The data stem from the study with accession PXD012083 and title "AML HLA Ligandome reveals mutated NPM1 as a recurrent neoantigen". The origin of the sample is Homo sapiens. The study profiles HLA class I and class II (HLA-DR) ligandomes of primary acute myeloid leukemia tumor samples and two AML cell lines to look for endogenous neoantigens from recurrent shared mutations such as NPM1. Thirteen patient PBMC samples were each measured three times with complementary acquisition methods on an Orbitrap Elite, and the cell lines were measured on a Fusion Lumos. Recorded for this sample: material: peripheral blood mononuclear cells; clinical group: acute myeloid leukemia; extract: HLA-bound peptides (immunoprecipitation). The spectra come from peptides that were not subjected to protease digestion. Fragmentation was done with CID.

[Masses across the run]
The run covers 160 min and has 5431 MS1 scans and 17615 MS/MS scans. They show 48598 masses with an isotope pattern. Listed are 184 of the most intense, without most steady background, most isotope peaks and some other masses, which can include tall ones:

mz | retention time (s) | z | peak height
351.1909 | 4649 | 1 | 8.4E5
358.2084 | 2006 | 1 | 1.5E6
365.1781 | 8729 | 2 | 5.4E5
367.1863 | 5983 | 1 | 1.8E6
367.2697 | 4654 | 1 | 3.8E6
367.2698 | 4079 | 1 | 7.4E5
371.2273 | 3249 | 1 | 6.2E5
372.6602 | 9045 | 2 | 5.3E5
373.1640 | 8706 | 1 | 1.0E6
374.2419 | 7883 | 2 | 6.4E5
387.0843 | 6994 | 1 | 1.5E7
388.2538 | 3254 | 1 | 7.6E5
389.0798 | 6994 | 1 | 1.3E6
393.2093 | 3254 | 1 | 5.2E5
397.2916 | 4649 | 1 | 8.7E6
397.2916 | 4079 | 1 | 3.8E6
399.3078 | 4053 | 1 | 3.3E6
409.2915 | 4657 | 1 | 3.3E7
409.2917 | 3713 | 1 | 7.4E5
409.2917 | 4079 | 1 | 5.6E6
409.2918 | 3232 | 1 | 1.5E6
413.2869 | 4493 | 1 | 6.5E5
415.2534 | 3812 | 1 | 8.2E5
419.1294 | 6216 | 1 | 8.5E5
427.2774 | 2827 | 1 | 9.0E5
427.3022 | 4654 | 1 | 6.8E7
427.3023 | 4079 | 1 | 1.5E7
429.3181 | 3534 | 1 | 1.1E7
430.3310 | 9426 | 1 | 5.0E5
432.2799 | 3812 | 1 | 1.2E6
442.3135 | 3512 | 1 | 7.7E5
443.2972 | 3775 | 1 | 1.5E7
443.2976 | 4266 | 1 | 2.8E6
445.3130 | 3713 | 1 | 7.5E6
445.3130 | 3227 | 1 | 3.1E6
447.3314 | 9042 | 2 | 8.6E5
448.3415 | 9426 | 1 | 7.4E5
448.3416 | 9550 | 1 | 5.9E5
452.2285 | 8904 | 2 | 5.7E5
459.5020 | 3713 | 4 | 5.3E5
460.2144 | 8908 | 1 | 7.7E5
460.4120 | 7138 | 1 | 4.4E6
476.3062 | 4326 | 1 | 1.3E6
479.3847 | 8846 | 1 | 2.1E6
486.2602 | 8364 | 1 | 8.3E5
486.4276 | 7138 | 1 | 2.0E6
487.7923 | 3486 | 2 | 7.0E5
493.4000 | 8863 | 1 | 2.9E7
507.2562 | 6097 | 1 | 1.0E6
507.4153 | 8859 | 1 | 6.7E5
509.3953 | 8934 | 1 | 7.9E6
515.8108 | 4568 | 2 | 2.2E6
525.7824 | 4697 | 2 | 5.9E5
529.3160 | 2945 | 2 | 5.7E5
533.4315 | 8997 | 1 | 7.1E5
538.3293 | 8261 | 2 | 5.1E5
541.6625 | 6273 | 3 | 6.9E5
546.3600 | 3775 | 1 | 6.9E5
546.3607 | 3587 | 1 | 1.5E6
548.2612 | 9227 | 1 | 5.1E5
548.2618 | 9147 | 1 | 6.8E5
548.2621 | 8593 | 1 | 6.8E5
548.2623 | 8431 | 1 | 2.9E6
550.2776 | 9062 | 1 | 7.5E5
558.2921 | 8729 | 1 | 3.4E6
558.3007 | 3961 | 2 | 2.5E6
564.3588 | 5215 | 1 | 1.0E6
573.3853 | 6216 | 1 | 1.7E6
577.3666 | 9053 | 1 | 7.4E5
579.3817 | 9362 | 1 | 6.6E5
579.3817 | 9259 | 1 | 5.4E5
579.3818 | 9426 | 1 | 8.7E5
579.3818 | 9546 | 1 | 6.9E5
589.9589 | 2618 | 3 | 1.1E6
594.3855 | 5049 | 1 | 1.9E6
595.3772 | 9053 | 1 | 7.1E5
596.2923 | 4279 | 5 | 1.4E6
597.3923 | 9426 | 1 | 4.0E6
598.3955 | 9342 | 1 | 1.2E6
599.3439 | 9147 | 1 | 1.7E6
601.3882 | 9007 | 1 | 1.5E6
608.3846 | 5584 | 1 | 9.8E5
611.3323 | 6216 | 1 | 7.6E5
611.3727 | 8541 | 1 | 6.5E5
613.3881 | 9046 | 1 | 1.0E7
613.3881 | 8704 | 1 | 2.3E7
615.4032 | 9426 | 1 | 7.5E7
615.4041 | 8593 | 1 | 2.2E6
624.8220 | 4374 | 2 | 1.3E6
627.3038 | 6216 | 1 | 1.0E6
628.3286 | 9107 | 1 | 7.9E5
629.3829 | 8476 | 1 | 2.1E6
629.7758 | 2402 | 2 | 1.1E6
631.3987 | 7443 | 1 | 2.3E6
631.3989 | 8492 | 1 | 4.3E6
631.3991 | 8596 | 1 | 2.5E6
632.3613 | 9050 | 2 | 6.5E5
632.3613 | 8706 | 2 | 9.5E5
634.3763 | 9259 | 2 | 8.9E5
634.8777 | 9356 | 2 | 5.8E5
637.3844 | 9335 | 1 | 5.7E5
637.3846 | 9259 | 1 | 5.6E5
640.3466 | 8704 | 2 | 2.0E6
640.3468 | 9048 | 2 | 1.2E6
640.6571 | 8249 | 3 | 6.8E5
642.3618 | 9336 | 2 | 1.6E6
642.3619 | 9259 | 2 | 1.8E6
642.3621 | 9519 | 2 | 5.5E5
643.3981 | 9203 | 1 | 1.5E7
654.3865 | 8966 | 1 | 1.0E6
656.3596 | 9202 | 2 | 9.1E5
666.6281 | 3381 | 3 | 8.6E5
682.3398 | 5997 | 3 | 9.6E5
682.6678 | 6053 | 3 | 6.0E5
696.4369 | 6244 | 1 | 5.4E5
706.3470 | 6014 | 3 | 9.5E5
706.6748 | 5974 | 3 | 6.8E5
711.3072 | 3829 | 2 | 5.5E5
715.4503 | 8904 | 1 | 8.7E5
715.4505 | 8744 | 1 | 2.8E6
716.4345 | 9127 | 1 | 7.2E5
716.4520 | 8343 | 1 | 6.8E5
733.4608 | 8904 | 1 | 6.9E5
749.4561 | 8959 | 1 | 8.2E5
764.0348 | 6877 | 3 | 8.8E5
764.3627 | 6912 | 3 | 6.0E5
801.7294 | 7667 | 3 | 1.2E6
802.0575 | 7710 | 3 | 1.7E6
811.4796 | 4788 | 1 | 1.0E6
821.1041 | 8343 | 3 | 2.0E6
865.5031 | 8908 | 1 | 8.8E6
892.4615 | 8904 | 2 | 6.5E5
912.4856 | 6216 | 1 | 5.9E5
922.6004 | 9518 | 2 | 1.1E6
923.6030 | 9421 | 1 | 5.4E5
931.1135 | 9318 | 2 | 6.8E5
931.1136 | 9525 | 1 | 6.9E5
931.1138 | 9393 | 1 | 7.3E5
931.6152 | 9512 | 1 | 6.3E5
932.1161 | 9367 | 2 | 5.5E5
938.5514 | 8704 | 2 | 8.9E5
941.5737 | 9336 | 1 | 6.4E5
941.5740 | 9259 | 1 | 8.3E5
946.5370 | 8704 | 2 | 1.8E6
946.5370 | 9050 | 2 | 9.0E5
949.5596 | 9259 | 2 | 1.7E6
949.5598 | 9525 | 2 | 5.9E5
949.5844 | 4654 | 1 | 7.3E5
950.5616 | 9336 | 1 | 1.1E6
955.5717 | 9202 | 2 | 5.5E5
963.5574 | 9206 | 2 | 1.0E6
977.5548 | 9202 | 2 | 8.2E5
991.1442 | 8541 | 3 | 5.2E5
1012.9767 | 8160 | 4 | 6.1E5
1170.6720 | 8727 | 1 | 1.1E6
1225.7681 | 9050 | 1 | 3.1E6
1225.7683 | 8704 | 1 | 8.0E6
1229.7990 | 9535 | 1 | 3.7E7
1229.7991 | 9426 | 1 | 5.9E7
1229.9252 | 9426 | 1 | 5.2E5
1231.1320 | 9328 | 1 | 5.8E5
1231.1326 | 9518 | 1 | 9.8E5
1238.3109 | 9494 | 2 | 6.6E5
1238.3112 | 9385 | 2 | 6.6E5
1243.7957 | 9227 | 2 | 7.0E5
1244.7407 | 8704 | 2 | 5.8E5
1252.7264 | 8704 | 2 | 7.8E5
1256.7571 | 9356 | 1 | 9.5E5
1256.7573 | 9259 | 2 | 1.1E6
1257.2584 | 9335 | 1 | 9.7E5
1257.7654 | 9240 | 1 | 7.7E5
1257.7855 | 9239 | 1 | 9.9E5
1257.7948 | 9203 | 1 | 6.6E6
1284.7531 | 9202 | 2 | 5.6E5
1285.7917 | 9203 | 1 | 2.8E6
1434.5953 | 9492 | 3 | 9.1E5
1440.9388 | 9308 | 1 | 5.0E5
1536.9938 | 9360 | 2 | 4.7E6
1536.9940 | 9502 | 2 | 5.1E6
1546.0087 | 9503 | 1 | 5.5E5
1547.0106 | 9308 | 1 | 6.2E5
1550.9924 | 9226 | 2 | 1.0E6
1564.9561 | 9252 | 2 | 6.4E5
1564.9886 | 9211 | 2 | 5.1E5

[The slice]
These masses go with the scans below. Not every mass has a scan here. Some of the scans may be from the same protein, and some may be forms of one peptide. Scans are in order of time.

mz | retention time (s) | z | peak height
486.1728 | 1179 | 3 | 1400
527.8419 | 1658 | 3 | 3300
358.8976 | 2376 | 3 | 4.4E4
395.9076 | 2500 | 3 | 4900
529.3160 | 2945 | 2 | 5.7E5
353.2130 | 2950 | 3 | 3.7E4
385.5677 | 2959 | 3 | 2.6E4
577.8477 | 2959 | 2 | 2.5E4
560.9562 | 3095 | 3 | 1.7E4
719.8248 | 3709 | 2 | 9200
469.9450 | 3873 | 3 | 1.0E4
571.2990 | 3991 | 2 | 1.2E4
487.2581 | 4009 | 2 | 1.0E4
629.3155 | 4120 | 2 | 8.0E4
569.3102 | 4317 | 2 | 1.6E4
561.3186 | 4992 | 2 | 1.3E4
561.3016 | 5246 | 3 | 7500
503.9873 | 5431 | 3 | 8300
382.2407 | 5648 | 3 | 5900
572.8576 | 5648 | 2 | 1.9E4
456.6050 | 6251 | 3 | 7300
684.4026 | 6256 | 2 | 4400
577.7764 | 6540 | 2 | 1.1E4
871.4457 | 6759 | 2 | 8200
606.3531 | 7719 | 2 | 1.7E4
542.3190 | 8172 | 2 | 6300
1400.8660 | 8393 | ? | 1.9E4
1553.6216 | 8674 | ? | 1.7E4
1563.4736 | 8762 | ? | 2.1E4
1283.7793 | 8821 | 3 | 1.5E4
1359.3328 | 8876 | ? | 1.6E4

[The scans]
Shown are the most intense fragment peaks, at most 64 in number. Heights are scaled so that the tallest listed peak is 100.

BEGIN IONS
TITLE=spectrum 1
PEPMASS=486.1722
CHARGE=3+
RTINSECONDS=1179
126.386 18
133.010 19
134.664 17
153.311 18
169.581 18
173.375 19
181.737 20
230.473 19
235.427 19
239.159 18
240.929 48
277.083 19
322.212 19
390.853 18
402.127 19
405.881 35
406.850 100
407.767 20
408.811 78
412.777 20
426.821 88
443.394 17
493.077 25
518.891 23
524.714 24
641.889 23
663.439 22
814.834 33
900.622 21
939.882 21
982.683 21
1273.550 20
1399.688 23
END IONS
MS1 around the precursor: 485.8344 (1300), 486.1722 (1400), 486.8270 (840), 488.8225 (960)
Rank 1: none found

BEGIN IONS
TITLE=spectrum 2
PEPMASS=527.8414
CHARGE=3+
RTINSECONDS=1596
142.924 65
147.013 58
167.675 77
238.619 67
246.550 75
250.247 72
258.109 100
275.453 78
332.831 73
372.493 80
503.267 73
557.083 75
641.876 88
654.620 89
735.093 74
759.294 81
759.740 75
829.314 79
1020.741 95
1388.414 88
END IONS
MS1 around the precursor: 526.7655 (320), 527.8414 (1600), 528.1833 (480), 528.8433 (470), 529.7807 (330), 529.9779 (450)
Rank 1: unknown

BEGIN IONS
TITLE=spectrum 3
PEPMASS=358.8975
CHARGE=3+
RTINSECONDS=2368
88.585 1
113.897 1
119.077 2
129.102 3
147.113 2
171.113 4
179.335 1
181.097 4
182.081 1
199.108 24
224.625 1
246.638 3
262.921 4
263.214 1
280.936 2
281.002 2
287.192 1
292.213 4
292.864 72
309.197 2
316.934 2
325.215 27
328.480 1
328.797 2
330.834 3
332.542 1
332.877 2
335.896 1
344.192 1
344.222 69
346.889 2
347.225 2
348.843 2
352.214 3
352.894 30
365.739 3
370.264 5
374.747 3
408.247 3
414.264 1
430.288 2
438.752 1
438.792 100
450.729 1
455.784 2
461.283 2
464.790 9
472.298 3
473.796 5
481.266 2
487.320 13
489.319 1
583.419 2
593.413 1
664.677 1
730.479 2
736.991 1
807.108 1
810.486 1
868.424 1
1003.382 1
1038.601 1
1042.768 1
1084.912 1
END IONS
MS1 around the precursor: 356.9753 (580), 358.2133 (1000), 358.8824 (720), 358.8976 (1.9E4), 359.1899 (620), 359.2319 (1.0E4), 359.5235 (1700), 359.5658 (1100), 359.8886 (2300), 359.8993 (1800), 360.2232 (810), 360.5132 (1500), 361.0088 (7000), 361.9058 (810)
Rank 1: TPHRPLILK, probability 0.99
From: Signal transducer and activator of transcription 2 (STAT2, P52630)
Ion assignments: 129.102 is y1-H2O; 147.113 is y1; 171.113 is a2; 181.097 is b2-H2O; 199.108 is b2; 246.638 is b4(2+); 292.213 is y5(2+); 292.864 is y7(3+); 325.215 is y8(3+); 352.894 is prec-H2O(3+); 370.264 is y6(2+); 408.247 is b7(2+); 438.792 is y7(2+); 455.784 is b8-H2O(2+); 464.790 is b8(2+); 487.320 is y8(2+); 583.419 is y5

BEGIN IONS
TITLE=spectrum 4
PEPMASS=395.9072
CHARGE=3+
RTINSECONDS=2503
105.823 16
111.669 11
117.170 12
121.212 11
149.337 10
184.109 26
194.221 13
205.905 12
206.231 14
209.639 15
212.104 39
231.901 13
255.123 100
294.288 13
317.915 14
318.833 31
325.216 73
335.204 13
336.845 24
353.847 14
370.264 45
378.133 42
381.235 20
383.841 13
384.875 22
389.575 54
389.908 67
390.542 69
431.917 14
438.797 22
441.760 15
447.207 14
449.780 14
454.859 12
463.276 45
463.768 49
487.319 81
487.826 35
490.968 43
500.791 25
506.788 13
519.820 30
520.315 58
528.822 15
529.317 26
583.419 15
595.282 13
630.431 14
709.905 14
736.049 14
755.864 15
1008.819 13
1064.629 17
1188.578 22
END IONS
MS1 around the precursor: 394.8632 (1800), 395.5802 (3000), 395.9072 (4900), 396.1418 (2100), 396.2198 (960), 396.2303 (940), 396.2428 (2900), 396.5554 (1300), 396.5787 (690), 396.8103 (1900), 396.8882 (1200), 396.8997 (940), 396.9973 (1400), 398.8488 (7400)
Against scan 3, this peptide measures about 111.03 Da heavier. The peaks in common include scan 3's y5, y6(2+), y7(2+), y8(2+) and y8(3+). Shifted by that mass, divided by the ion's charge: that scan's b7(2+) to 463.768 (b8(2+) here), b8(2+) to 520.315 (b9(2+) here).
Rank 1: (pyro)-QTPHRPLILK, probability 0.60; else none of these, probability 0.40
From: Signal transducer and activator of transcription 2 (STAT2, P52630), if the peptide is right
Ion assignments: 325.216 is y8(3+); 370.264 is y6(2+); 389.908 is prec-H2O(3+); 438.797 is y7(2+); 447.207 is b4; 463.768 is b8(2+); 487.319 is y8(2+); 520.315 is b9(2+); 583.419 is y5

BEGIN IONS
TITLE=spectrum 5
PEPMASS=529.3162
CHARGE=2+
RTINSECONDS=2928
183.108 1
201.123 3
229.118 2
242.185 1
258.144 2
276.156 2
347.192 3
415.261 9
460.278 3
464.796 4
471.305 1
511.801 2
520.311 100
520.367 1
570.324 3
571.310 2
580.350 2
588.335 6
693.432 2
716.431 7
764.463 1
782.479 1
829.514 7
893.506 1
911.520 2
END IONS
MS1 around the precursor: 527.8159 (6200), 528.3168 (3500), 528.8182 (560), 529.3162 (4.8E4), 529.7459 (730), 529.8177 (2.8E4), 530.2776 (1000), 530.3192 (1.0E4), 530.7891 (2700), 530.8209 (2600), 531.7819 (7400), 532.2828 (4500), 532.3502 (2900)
Rank 1: EVLKQLAEK, probability 0.99
From: Stathmin (STMN1, P16949)
Ion assignments: 201.123 is a2; 229.118 is b2; 242.185 is int(LK); 258.144 is y2-H2O; 276.156 is y2; 347.192 is y3; 415.261 is y7(2+); 460.278 is y4; 464.796 is y8(2+); 520.311 is prec-H2O(2+); 570.324 is y5-H2O; 571.310 is y5-NH3; 580.350 is b5-H2O; 588.335 is y5; 693.432 is b6-H2O; 716.431 is y6; 764.463 is b7-H2O; 782.479 is b7; 829.514 is y7; 893.506 is b8-H2O; 911.520 is b8

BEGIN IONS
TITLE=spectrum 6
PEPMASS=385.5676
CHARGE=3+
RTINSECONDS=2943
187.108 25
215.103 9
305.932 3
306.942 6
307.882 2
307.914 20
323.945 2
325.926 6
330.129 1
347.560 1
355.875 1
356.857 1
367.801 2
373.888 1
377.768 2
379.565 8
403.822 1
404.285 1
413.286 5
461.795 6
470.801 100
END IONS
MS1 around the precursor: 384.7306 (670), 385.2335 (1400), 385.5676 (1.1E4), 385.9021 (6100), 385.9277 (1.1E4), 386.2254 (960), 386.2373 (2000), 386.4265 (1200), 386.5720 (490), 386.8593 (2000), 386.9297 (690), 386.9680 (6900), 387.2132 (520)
Rank 1: DVDAPRLLKK, probability 0.90
From: SEC14-like protein 1 (SEC14L1, Q92503)
Ion assignments: 187.108 is a2; 215.103 is b2; 330.129 is b3; 377.768 is y6(2+); 379.565 is prec-H2O(3+); 413.286 is y7(2+); 461.795 is y8-H2O(2+); 470.801 is y8(2+)

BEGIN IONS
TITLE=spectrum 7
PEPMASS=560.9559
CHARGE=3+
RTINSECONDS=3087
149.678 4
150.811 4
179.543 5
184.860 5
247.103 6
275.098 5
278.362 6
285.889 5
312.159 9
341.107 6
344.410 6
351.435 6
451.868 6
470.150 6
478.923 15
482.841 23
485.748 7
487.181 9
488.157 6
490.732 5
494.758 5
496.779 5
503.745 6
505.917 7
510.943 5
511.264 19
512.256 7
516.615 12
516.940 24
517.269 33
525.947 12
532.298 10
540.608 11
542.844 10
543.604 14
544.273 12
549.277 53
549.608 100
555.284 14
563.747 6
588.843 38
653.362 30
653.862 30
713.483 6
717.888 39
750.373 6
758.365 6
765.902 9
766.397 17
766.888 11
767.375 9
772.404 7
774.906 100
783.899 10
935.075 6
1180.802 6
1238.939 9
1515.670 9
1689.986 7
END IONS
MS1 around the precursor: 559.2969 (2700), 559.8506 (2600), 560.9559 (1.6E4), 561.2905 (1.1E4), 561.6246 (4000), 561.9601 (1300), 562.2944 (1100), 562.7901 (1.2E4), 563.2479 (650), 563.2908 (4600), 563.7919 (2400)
Rank 1: HEKEVLQKAIEENN, probability 0.99
From: Stathmin (STMN1, P16949)
Ion assignments: 247.103 is y2; 312.159 is b5(2+); 487.181 is y4-H2O; 488.157 is y4-NH3; 496.779 is b8(2+); 532.298 is b9(2+); 555.284 is prec-NH3(3+); 588.843 is b10(2+); 653.362 is b11(2+); 653.862 is b11(2+) isotope; 717.888 is b12(2+); 765.902 is b13-H2O(2+); 766.397 is b13-NH3(2+); 772.404 is y13(2+); 774.906 is b13(2+)

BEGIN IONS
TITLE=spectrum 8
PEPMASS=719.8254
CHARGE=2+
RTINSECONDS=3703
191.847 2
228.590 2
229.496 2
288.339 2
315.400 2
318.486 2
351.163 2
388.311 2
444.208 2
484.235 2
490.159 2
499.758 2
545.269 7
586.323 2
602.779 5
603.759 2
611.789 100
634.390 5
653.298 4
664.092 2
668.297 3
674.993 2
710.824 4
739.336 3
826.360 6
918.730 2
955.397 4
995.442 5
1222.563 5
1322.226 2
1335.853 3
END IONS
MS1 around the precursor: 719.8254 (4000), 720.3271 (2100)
Rank 1: SEPGLESASHPNVD, probability 0.99
From: Death-inducer obliterator 1 (DIDO1, Q9BTC0)
Ion assignments: 444.208 is y4; 484.235 is b5; 602.779 is y12-H2O(2+); 611.789 is y12(2+); 653.298 is b13(2+); 668.297 is y6; 710.824 is prec-H2O(2+); 739.336 is y7; 826.360 is y8; 955.397 is y9; 995.442 is b10; 1222.563 is y12

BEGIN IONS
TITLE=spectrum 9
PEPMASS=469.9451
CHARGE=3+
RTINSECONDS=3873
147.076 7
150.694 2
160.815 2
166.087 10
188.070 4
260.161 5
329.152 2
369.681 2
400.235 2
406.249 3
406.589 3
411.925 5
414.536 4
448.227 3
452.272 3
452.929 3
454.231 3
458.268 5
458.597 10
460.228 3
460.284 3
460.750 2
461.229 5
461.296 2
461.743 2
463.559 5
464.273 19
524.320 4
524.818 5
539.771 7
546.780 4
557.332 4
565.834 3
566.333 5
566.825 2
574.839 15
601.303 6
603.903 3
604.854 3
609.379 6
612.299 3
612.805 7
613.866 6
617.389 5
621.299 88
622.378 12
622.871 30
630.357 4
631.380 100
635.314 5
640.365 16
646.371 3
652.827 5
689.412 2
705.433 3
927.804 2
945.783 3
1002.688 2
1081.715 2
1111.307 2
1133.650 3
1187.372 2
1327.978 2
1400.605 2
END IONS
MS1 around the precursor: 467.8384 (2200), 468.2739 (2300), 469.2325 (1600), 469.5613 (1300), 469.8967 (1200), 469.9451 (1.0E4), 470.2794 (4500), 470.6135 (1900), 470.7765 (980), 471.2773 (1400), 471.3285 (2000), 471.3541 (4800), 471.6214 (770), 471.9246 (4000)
Rank 1: KATKYLKDVTLQ, probability 0.95
From: Large ribosomal subunit protein uL22 (RPL17, P18621)
Ion assignments: 147.076 is y1; 260.161 is y2; 400.235 is y7-NH3(2+); 460.284 is y4; 464.273 is prec-NH3(3+); 524.320 is b9(2+); 524.818 is b9(2+) isotope; 565.834 is b10-H2O(2+); 566.333 is b10-NH3(2+); 574.839 is b10(2+); 604.854 is y10(2+); 622.378 is b11-H2O(2+); 622.871 is b11-NH3(2+); 631.380 is b11(2+); 640.365 is y11(2+); 705.433 is b6

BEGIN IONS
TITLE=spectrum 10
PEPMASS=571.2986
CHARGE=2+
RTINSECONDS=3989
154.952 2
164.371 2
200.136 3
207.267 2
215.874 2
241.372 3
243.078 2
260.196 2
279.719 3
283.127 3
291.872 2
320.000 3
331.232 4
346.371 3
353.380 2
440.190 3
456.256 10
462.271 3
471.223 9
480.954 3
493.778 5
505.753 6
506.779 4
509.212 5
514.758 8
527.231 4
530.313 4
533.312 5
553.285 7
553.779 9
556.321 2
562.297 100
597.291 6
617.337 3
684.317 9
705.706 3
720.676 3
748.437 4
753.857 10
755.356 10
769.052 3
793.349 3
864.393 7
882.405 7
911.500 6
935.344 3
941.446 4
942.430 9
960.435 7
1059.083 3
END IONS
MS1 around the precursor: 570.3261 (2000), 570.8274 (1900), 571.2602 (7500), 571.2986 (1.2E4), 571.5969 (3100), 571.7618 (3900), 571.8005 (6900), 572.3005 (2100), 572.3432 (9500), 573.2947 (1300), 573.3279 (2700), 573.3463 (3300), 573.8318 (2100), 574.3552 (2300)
Rank 1: ETYSKAMAKL, probability 0.99
From: F-BAR domain only protein 1 (FCHO1, O14526)
Ion assignments: 260.196 is y2; 331.232 is y3; 456.256 is y8(2+); 462.271 is y4; 505.753 is b9(2+); 506.779 is y9(2+); 533.312 is y5; 562.297 is prec-H2O(2+); 748.437 is y7; 793.349 is b7-H2O; 864.393 is b8-H2O; 882.405 is b8; 911.500 is y8

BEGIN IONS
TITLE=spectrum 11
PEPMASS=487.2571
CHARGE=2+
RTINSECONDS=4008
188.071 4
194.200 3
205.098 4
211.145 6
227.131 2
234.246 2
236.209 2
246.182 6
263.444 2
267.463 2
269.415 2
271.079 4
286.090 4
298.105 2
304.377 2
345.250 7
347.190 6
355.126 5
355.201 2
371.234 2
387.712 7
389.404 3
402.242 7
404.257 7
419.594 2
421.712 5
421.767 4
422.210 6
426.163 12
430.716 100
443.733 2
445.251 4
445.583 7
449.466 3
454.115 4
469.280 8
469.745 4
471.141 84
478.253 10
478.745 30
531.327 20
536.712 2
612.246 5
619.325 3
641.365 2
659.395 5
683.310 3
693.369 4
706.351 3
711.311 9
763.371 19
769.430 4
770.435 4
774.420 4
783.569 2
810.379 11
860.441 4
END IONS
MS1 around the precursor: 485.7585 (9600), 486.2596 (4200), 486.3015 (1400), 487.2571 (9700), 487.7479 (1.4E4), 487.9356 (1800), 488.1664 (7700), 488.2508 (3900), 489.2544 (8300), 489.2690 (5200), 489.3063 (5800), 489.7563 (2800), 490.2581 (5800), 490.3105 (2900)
Rank 1: LPGSGKTQW, probability 0.99
From: Heterogeneous nuclear ribonucleoprotein U-like protein 2 (HNRNPUL2, Q1KMD3)
Ion assignments: 205.098 is y1; 211.145 is b2; 355.201 is b4; 421.712 is y8-H2O(2+); 422.210 is y8-NH3(2+); 430.716 is y8(2+); 478.253 is prec-H2O(2+); 478.745 is prec-NH3(2+); 619.325 is y5; 641.365 is b7; 706.351 is y6; 763.371 is y7; 769.430 is b8; 860.441 is y8

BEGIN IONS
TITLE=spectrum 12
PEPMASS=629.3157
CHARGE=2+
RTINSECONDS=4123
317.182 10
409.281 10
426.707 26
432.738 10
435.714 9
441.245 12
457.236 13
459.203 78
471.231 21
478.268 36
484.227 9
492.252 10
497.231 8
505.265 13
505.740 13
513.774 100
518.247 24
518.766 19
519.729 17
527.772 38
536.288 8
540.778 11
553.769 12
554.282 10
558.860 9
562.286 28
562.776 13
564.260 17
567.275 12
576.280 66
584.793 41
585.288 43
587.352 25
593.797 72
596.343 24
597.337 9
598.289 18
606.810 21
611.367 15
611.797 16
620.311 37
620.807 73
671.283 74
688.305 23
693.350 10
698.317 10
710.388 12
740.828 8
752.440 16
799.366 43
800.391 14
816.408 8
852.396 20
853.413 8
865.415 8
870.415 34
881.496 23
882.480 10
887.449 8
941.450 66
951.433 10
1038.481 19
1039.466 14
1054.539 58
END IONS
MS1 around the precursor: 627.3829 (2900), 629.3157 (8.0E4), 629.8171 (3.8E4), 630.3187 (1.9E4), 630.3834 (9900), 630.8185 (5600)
Rank 1: (ac)-MERPDKAALNA, probability 0.99
From: Vacuolar ATPase assembly integral membrane protein VMA21 (VMA21, Q3ZAQ7)
Ion assignments: 317.182 is y3; 426.707 is b7-H2O(2+); 435.714 is b7(2+); 459.203 is b3; 471.231 is b8(2+); 478.268 is y9(2+); 518.766 is b9-H2O(2+); 527.772 is b9(2+); 576.280 is b10-NH3(2+); 584.793 is b10(2+); 587.352 is y6; 596.343 is int(PDKAAL); 620.311 is prec-H2O(2+); 620.807 is prec-NH3(2+); 671.283 is b5; 852.396 is b7-H2O; 870.415 is b7; 941.450 is b8; 1054.539 is b9

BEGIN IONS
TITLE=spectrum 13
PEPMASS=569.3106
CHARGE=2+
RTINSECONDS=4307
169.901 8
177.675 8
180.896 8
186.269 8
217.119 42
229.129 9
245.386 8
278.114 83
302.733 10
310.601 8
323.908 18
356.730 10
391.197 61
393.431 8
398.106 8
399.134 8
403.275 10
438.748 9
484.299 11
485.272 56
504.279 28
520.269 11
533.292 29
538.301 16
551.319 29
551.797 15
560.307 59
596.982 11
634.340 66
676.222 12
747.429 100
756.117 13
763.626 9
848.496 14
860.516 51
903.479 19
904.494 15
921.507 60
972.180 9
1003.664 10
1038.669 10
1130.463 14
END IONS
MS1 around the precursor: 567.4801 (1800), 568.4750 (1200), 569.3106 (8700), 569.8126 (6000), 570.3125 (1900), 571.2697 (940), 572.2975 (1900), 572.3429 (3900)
Rank 1: YNILTKSTPT, probability 0.99
From: Retinoid-inducible serine carboxypeptidase (SCPEP1, Q9HB40)
Ion assignments: 217.119 is y2; 278.114 is b2; 391.197 is b3; 504.279 is b4; 533.292 is y5; 560.307 is prec-H2O(2+); 634.340 is y6; 747.429 is y7; 860.516 is y8; 903.479 is b8-H2O; 904.494 is b8-NH3; 921.507 is b8

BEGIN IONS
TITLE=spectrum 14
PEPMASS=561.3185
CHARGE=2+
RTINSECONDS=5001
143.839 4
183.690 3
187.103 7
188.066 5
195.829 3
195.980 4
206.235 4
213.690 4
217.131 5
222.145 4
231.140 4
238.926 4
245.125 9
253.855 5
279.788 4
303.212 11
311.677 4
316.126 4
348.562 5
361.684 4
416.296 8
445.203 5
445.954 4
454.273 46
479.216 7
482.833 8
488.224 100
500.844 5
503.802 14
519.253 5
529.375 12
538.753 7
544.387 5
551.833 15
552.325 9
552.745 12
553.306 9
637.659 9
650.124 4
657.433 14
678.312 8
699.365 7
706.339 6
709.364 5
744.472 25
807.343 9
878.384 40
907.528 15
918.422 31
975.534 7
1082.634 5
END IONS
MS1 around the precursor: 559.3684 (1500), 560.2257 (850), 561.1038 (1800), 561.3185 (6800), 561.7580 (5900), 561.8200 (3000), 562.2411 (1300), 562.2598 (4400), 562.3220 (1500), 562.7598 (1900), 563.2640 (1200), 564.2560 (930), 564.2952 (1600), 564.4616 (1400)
Rank 1: DVYSQILRK, probability 0.99
From: Nuclear pore complex protein Nup85 (NUP85, Q9BW27)
Ion assignments: 303.212 is y2; 416.296 is y3; 454.273 is y7(2+); 503.802 is y8(2+); 529.375 is y4; 552.325 is prec-H2O(2+); 657.433 is y5; 706.339 is b6; 744.472 is y6; 907.528 is y7; 975.534 is b8

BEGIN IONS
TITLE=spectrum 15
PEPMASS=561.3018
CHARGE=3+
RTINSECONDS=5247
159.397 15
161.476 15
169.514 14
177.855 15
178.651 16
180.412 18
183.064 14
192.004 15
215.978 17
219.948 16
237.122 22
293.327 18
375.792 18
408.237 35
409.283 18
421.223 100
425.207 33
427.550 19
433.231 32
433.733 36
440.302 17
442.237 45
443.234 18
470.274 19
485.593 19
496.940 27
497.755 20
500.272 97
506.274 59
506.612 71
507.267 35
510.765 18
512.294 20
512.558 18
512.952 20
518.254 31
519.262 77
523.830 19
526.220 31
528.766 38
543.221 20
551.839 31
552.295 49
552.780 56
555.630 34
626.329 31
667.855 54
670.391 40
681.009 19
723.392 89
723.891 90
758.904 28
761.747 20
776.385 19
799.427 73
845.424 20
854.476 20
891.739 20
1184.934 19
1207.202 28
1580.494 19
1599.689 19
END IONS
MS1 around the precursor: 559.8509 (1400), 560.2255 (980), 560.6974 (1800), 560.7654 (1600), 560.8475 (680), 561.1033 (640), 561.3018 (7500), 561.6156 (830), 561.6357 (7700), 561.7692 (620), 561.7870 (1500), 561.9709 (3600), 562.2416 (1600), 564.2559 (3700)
Rank 1: ARVITEEEKNFKAF, probability 0.99
From: Large ribosomal subunit protein eL13 (RPL13, P26373)
Ion assignments: 237.122 is y2; 433.231 is y7-H2O(2+); 433.733 is y7-NH3(2+); 440.302 is b4; 442.237 is y7(2+); 497.755 is y8-H2O(2+); 512.294 is y4; 555.630 is prec-NH3(3+); 626.329 is y5; 670.391 is b6; 723.392 is b12(2+); 723.891 is b12(2+) isotope; 758.904 is b13(2+); 799.427 is b7

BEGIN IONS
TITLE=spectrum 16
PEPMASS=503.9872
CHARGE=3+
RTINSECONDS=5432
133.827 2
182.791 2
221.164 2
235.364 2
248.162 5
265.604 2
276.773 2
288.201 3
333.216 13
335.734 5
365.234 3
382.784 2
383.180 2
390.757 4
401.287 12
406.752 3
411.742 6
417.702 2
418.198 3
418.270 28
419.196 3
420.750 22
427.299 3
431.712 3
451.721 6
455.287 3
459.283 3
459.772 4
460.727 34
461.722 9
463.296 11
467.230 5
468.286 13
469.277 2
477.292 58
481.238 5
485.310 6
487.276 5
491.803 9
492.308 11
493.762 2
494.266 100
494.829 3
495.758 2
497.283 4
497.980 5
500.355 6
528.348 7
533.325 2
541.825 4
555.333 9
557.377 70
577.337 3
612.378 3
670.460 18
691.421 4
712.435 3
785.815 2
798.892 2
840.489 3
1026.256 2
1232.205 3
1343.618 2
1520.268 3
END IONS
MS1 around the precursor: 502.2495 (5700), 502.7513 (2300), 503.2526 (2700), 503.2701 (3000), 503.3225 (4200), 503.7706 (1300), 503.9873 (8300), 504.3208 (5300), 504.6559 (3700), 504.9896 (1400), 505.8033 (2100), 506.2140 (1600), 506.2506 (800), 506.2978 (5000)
Rank 1: KKGLTPSQIGVILR, probability 0.99
From: Small ribosomal subunit protein uS15 (RPS13, P62277)
Ion assignments: 288.201 is y2; 335.734 is y6(2+); 401.287 is y3; 411.742 is b8-H2O(2+); 420.750 is b8(2+); 427.299 is b4; 468.286 is b9-H2O(2+); 477.292 is b9(2+); 491.803 is y9(2+); 492.308 is y9(2+) isotope; 497.283 is b10-NH3(2+); 497.980 is prec-H2O(3+); 500.355 is y4; 528.348 is b5; 533.325 is y10-H2O(2+); 555.333 is b11(2+); 557.377 is y5; 670.460 is y6; 691.421 is y13(2+); 712.435 is b7; 840.489 is b8

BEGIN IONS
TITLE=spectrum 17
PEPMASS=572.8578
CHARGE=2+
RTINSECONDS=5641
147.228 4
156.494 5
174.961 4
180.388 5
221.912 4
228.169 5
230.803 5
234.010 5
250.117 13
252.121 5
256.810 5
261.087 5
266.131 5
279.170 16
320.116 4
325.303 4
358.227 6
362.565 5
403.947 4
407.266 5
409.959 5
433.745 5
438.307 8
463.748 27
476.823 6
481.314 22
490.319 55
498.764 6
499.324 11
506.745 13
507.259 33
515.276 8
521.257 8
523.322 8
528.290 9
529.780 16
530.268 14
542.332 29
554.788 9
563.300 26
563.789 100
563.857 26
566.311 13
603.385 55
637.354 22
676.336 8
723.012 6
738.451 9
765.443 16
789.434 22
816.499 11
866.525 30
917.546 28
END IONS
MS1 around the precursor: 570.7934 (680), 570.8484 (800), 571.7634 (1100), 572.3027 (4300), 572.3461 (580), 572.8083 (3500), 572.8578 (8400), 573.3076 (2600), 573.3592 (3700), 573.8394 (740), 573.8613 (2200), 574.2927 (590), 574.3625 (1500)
Rank 1: VKTNVPVKLF, probability 0.99
From: RNA-binding protein Raly (RALY, Q9UKM9)
Ion assignments: 228.169 is b2; 279.170 is y2; 407.266 is y3; 438.307 is int(PVKL); 481.314 is b9-H2O(2+); 490.319 is b9(2+); 523.322 is y9(2+); 542.332 is b5; 563.857 is prec-H2O(2+); 603.385 is y5; 738.451 is b7; 816.499 is y7; 917.546 is y8

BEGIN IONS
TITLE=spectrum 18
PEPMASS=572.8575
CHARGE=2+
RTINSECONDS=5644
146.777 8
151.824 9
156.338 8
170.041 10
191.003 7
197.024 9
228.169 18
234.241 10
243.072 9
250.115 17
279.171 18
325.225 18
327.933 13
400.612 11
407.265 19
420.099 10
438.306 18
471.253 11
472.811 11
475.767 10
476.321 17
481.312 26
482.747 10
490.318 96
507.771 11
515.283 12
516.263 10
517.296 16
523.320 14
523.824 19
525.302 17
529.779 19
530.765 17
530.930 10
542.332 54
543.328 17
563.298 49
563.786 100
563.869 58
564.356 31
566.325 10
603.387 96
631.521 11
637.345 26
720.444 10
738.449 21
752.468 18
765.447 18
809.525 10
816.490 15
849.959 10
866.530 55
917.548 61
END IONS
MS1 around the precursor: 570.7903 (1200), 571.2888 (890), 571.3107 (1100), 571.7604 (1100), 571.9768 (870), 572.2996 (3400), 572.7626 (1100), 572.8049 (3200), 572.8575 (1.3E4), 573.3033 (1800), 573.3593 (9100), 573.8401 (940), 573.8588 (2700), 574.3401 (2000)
The same precursor as scan 17 and at about the same time. The peaks in common include scan 17's b7, b9(2+), y2, y3, y5, y7, y8 and y9(2+).
Rank 1: VKTNVPVKLF, probability 0.99
From: RNA-binding protein Raly (RALY, Q9UKM9)
Ion assignments: 228.169 is b2; 279.171 is y2; 325.225 is int(PVK); 407.265 is y3; 438.306 is int(PVKL); 481.312 is b9-H2O(2+); 490.318 is b9(2+); 523.320 is y9(2+); 525.302 is b5-NH3; 542.332 is b5; 564.356 is prec-NH3(2+); 603.387 is y5; 720.444 is b7-H2O; 738.449 is b7; 816.490 is y7; 866.530 is b8; 917.548 is y8

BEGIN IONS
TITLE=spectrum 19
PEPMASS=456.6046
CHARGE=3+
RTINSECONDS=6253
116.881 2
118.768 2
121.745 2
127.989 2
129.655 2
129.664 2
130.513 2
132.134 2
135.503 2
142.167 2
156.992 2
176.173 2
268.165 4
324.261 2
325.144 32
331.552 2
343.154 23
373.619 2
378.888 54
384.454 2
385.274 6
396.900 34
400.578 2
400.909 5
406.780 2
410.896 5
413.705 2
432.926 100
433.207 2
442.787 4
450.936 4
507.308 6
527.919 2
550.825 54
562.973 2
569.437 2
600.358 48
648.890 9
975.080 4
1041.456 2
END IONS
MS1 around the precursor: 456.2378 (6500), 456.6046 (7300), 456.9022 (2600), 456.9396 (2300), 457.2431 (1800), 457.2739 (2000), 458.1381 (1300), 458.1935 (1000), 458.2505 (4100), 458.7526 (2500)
Rank 1: APVSEDLVIRLR, probability 0.99
From: Torsin-1A-interacting protein 1 (TOR1AIP1, Q5JTV8)
Ion assignments: 268.165 is b3; 385.274 is y6(2+); 400.578 is y10(3+); 432.926 is y11(3+); 442.787 is y7(2+); 507.308 is y8(2+); 550.825 is y9(2+); 600.358 is y10(2+); 648.890 is y11(2+)

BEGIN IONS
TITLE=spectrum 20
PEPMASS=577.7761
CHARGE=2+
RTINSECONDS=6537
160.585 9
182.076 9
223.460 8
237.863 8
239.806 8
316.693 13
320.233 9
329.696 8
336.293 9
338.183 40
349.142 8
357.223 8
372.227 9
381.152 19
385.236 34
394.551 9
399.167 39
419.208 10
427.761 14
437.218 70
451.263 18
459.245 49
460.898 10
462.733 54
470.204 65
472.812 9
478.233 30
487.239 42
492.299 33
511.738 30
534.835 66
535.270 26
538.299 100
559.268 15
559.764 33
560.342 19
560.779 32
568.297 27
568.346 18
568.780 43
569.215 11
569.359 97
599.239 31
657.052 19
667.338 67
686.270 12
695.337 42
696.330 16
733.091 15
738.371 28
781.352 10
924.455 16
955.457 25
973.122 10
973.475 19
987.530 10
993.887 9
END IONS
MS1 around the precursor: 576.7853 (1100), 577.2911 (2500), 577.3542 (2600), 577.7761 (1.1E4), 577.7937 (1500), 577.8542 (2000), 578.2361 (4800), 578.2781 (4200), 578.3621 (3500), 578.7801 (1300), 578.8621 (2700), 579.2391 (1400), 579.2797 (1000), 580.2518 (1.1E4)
Rank 1: ETWAESLRY, probability 0.99
From: Centrosomal protein of 78 kDa (CEP78, Q5JTW2)
Ion assignments: 338.183 is y2; 357.223 is int(SLR); 399.167 is b3-H2O; 451.263 is y3; 462.733 is y7(2+); 470.204 is b4-H2O; 478.233 is b8-H2O(2+); 487.239 is b8(2+); 538.299 is y4; 568.780 is prec-H2O(2+); 599.239 is b5-H2O; 667.338 is y5; 686.270 is b6-H2O; 738.371 is y6; 924.455 is y7; 955.457 is b8-H2O; 973.475 is b8

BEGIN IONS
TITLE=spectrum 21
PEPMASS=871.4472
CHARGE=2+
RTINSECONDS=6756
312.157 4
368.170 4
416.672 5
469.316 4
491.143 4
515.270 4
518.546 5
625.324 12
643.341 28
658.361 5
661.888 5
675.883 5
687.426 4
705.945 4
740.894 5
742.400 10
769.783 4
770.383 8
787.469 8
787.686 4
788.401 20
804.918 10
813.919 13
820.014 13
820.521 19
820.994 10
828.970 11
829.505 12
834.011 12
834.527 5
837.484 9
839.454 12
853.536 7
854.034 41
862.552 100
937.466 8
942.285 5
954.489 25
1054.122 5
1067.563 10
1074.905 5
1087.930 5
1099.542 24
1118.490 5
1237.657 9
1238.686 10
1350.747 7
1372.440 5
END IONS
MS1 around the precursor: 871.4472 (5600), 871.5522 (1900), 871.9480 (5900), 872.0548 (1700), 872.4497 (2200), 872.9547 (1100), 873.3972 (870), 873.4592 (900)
Rank 1: (ac)-SEKKQPVDLGLLEED, probability 0.99
From: 26S proteasome complex subunit SEM1 (SEM1, P60896)
Ion assignments: 515.270 is b4; 625.324 is b5-H2O; 643.341 is b5; 675.883 is b12(2+); 742.400 is y13(2+); 770.383 is y7-H2O; 788.401 is y7; 804.918 is b14(2+); 839.454 is b7; 937.466 is b8-NH3; 954.489 is b8; 1067.563 is b9; 1099.542 is y10; 1237.657 is b11; 1350.747 is b12

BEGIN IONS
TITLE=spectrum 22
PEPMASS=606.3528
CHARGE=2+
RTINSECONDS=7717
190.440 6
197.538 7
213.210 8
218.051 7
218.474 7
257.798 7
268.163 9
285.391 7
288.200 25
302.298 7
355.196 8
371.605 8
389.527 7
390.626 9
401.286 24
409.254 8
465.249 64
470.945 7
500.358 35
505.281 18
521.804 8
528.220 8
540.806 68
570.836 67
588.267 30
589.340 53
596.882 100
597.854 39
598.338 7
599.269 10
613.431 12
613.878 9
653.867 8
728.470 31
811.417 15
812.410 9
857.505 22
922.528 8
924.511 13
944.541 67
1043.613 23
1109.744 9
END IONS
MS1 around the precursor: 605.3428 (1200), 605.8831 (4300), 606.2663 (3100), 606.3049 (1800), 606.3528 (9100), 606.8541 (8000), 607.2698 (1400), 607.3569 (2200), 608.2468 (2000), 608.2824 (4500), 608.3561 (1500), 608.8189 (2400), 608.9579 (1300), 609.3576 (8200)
Rank 1: APVSEDLVIRL, probability 0.99
From: Torsin-1A-interacting protein 1 (TOR1AIP1, Q5JTV8)
Ion assignments: 268.163 is b3; 288.200 is y2; 355.196 is b4; 401.286 is y3; 500.358 is y4; 540.806 is b10(2+); 570.836 is y10(2+); 599.269 is b6; 613.431 is y5; 728.470 is y6; 811.417 is b8; 857.505 is y7; 924.511 is b9; 944.541 is y8; 1043.613 is y9

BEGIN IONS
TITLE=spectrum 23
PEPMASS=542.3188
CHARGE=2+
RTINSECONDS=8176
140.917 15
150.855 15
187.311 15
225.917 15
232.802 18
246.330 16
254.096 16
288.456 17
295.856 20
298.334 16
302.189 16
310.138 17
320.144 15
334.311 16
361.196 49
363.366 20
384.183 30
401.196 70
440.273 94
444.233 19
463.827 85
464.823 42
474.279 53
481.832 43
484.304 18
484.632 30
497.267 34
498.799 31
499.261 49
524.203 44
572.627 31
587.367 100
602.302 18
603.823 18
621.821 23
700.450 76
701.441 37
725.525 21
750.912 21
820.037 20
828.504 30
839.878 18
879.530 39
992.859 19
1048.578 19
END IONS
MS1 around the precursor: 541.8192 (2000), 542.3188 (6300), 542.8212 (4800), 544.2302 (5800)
Rank 1: SPAQILLRW, probability 0.99
From: Aldo-keto reductase family 1 member A1 (AKR1A1, P14550)
Ion assignments: 361.196 is y2; 384.183 is b4; 440.273 is b8(2+); 474.279 is y3; 497.267 is b5; 498.799 is y8(2+); 587.367 is y4; 700.450 is y5; 828.504 is y6; 879.530 is b8

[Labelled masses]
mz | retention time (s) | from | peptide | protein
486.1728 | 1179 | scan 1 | unknown | -
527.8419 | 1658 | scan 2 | unknown | -
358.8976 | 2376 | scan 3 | TPHRPLILK | STAT2
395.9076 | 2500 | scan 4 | (pyro)-QTPHRPLILK (uncertain) | STAT2, if the peptide is right
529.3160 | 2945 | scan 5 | EVLKQLAEK | STMN1
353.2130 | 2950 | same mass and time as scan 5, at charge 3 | EVLKQLAEK | STMN1
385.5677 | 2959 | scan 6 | DVDAPRLLKK | SEC14L1
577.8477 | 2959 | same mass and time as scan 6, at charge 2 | DVDAPRLLKK | SEC14L1
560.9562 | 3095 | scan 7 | HEKEVLQKAIEENN | STMN1
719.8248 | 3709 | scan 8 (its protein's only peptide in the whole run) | SEPGLESASHPNVD | DIDO1 (rests on one peptide)
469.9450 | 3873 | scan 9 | KATKYLKDVTLQ | RPL17
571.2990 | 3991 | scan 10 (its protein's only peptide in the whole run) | ETYSKAMAKL | FCHO1 (rests on one peptide)
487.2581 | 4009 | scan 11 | LPGSGKTQW | HNRNPUL2
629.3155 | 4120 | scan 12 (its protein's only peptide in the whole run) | (ac)-MERPDKAALNA | VMA21 (rests on one peptide)
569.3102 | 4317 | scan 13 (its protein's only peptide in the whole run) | YNILTKSTPT | SCPEP1 (rests on one peptide)
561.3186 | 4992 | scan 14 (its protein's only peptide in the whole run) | DVYSQILRK | NUP85 (rests on one peptide)
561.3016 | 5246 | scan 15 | ARVITEEEKNFKAF | RPL13
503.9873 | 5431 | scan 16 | KKGLTPSQIGVILR | RPS13
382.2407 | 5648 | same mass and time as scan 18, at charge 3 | VKTNVPVKLF | RALY
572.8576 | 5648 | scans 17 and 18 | VKTNVPVKLF | RALY
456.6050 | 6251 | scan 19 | APVSEDLVIRLR | TOR1AIP1
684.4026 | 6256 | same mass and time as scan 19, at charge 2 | APVSEDLVIRLR | TOR1AIP1
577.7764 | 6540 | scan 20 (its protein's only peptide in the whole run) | ETWAESLRY | CEP78 (rests on one peptide)
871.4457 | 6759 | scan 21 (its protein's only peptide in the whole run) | (ac)-SEKKQPVDLGLLEED | SEM1 (rests on one peptide)
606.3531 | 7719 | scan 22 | APVSEDLVIRL | TOR1AIP1
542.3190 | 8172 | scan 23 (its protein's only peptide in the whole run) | SPAQILLRW | AKR1A1 (rests on one peptide)
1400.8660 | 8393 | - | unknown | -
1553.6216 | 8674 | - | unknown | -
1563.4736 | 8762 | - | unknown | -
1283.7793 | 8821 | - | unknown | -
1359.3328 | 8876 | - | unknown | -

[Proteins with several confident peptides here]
- Scans 5 and 7: 2 peptides of Stathmin (STMN1, P16949). These scans cover residues 67-75 and 78-91 of its 149 residues.
- Scans 19 and 22: 2 peptides of Torsin-1A-interacting protein 1 (TOR1AIP1, Q5JTV8). These scans cover residues 183-194 of its 583 residues.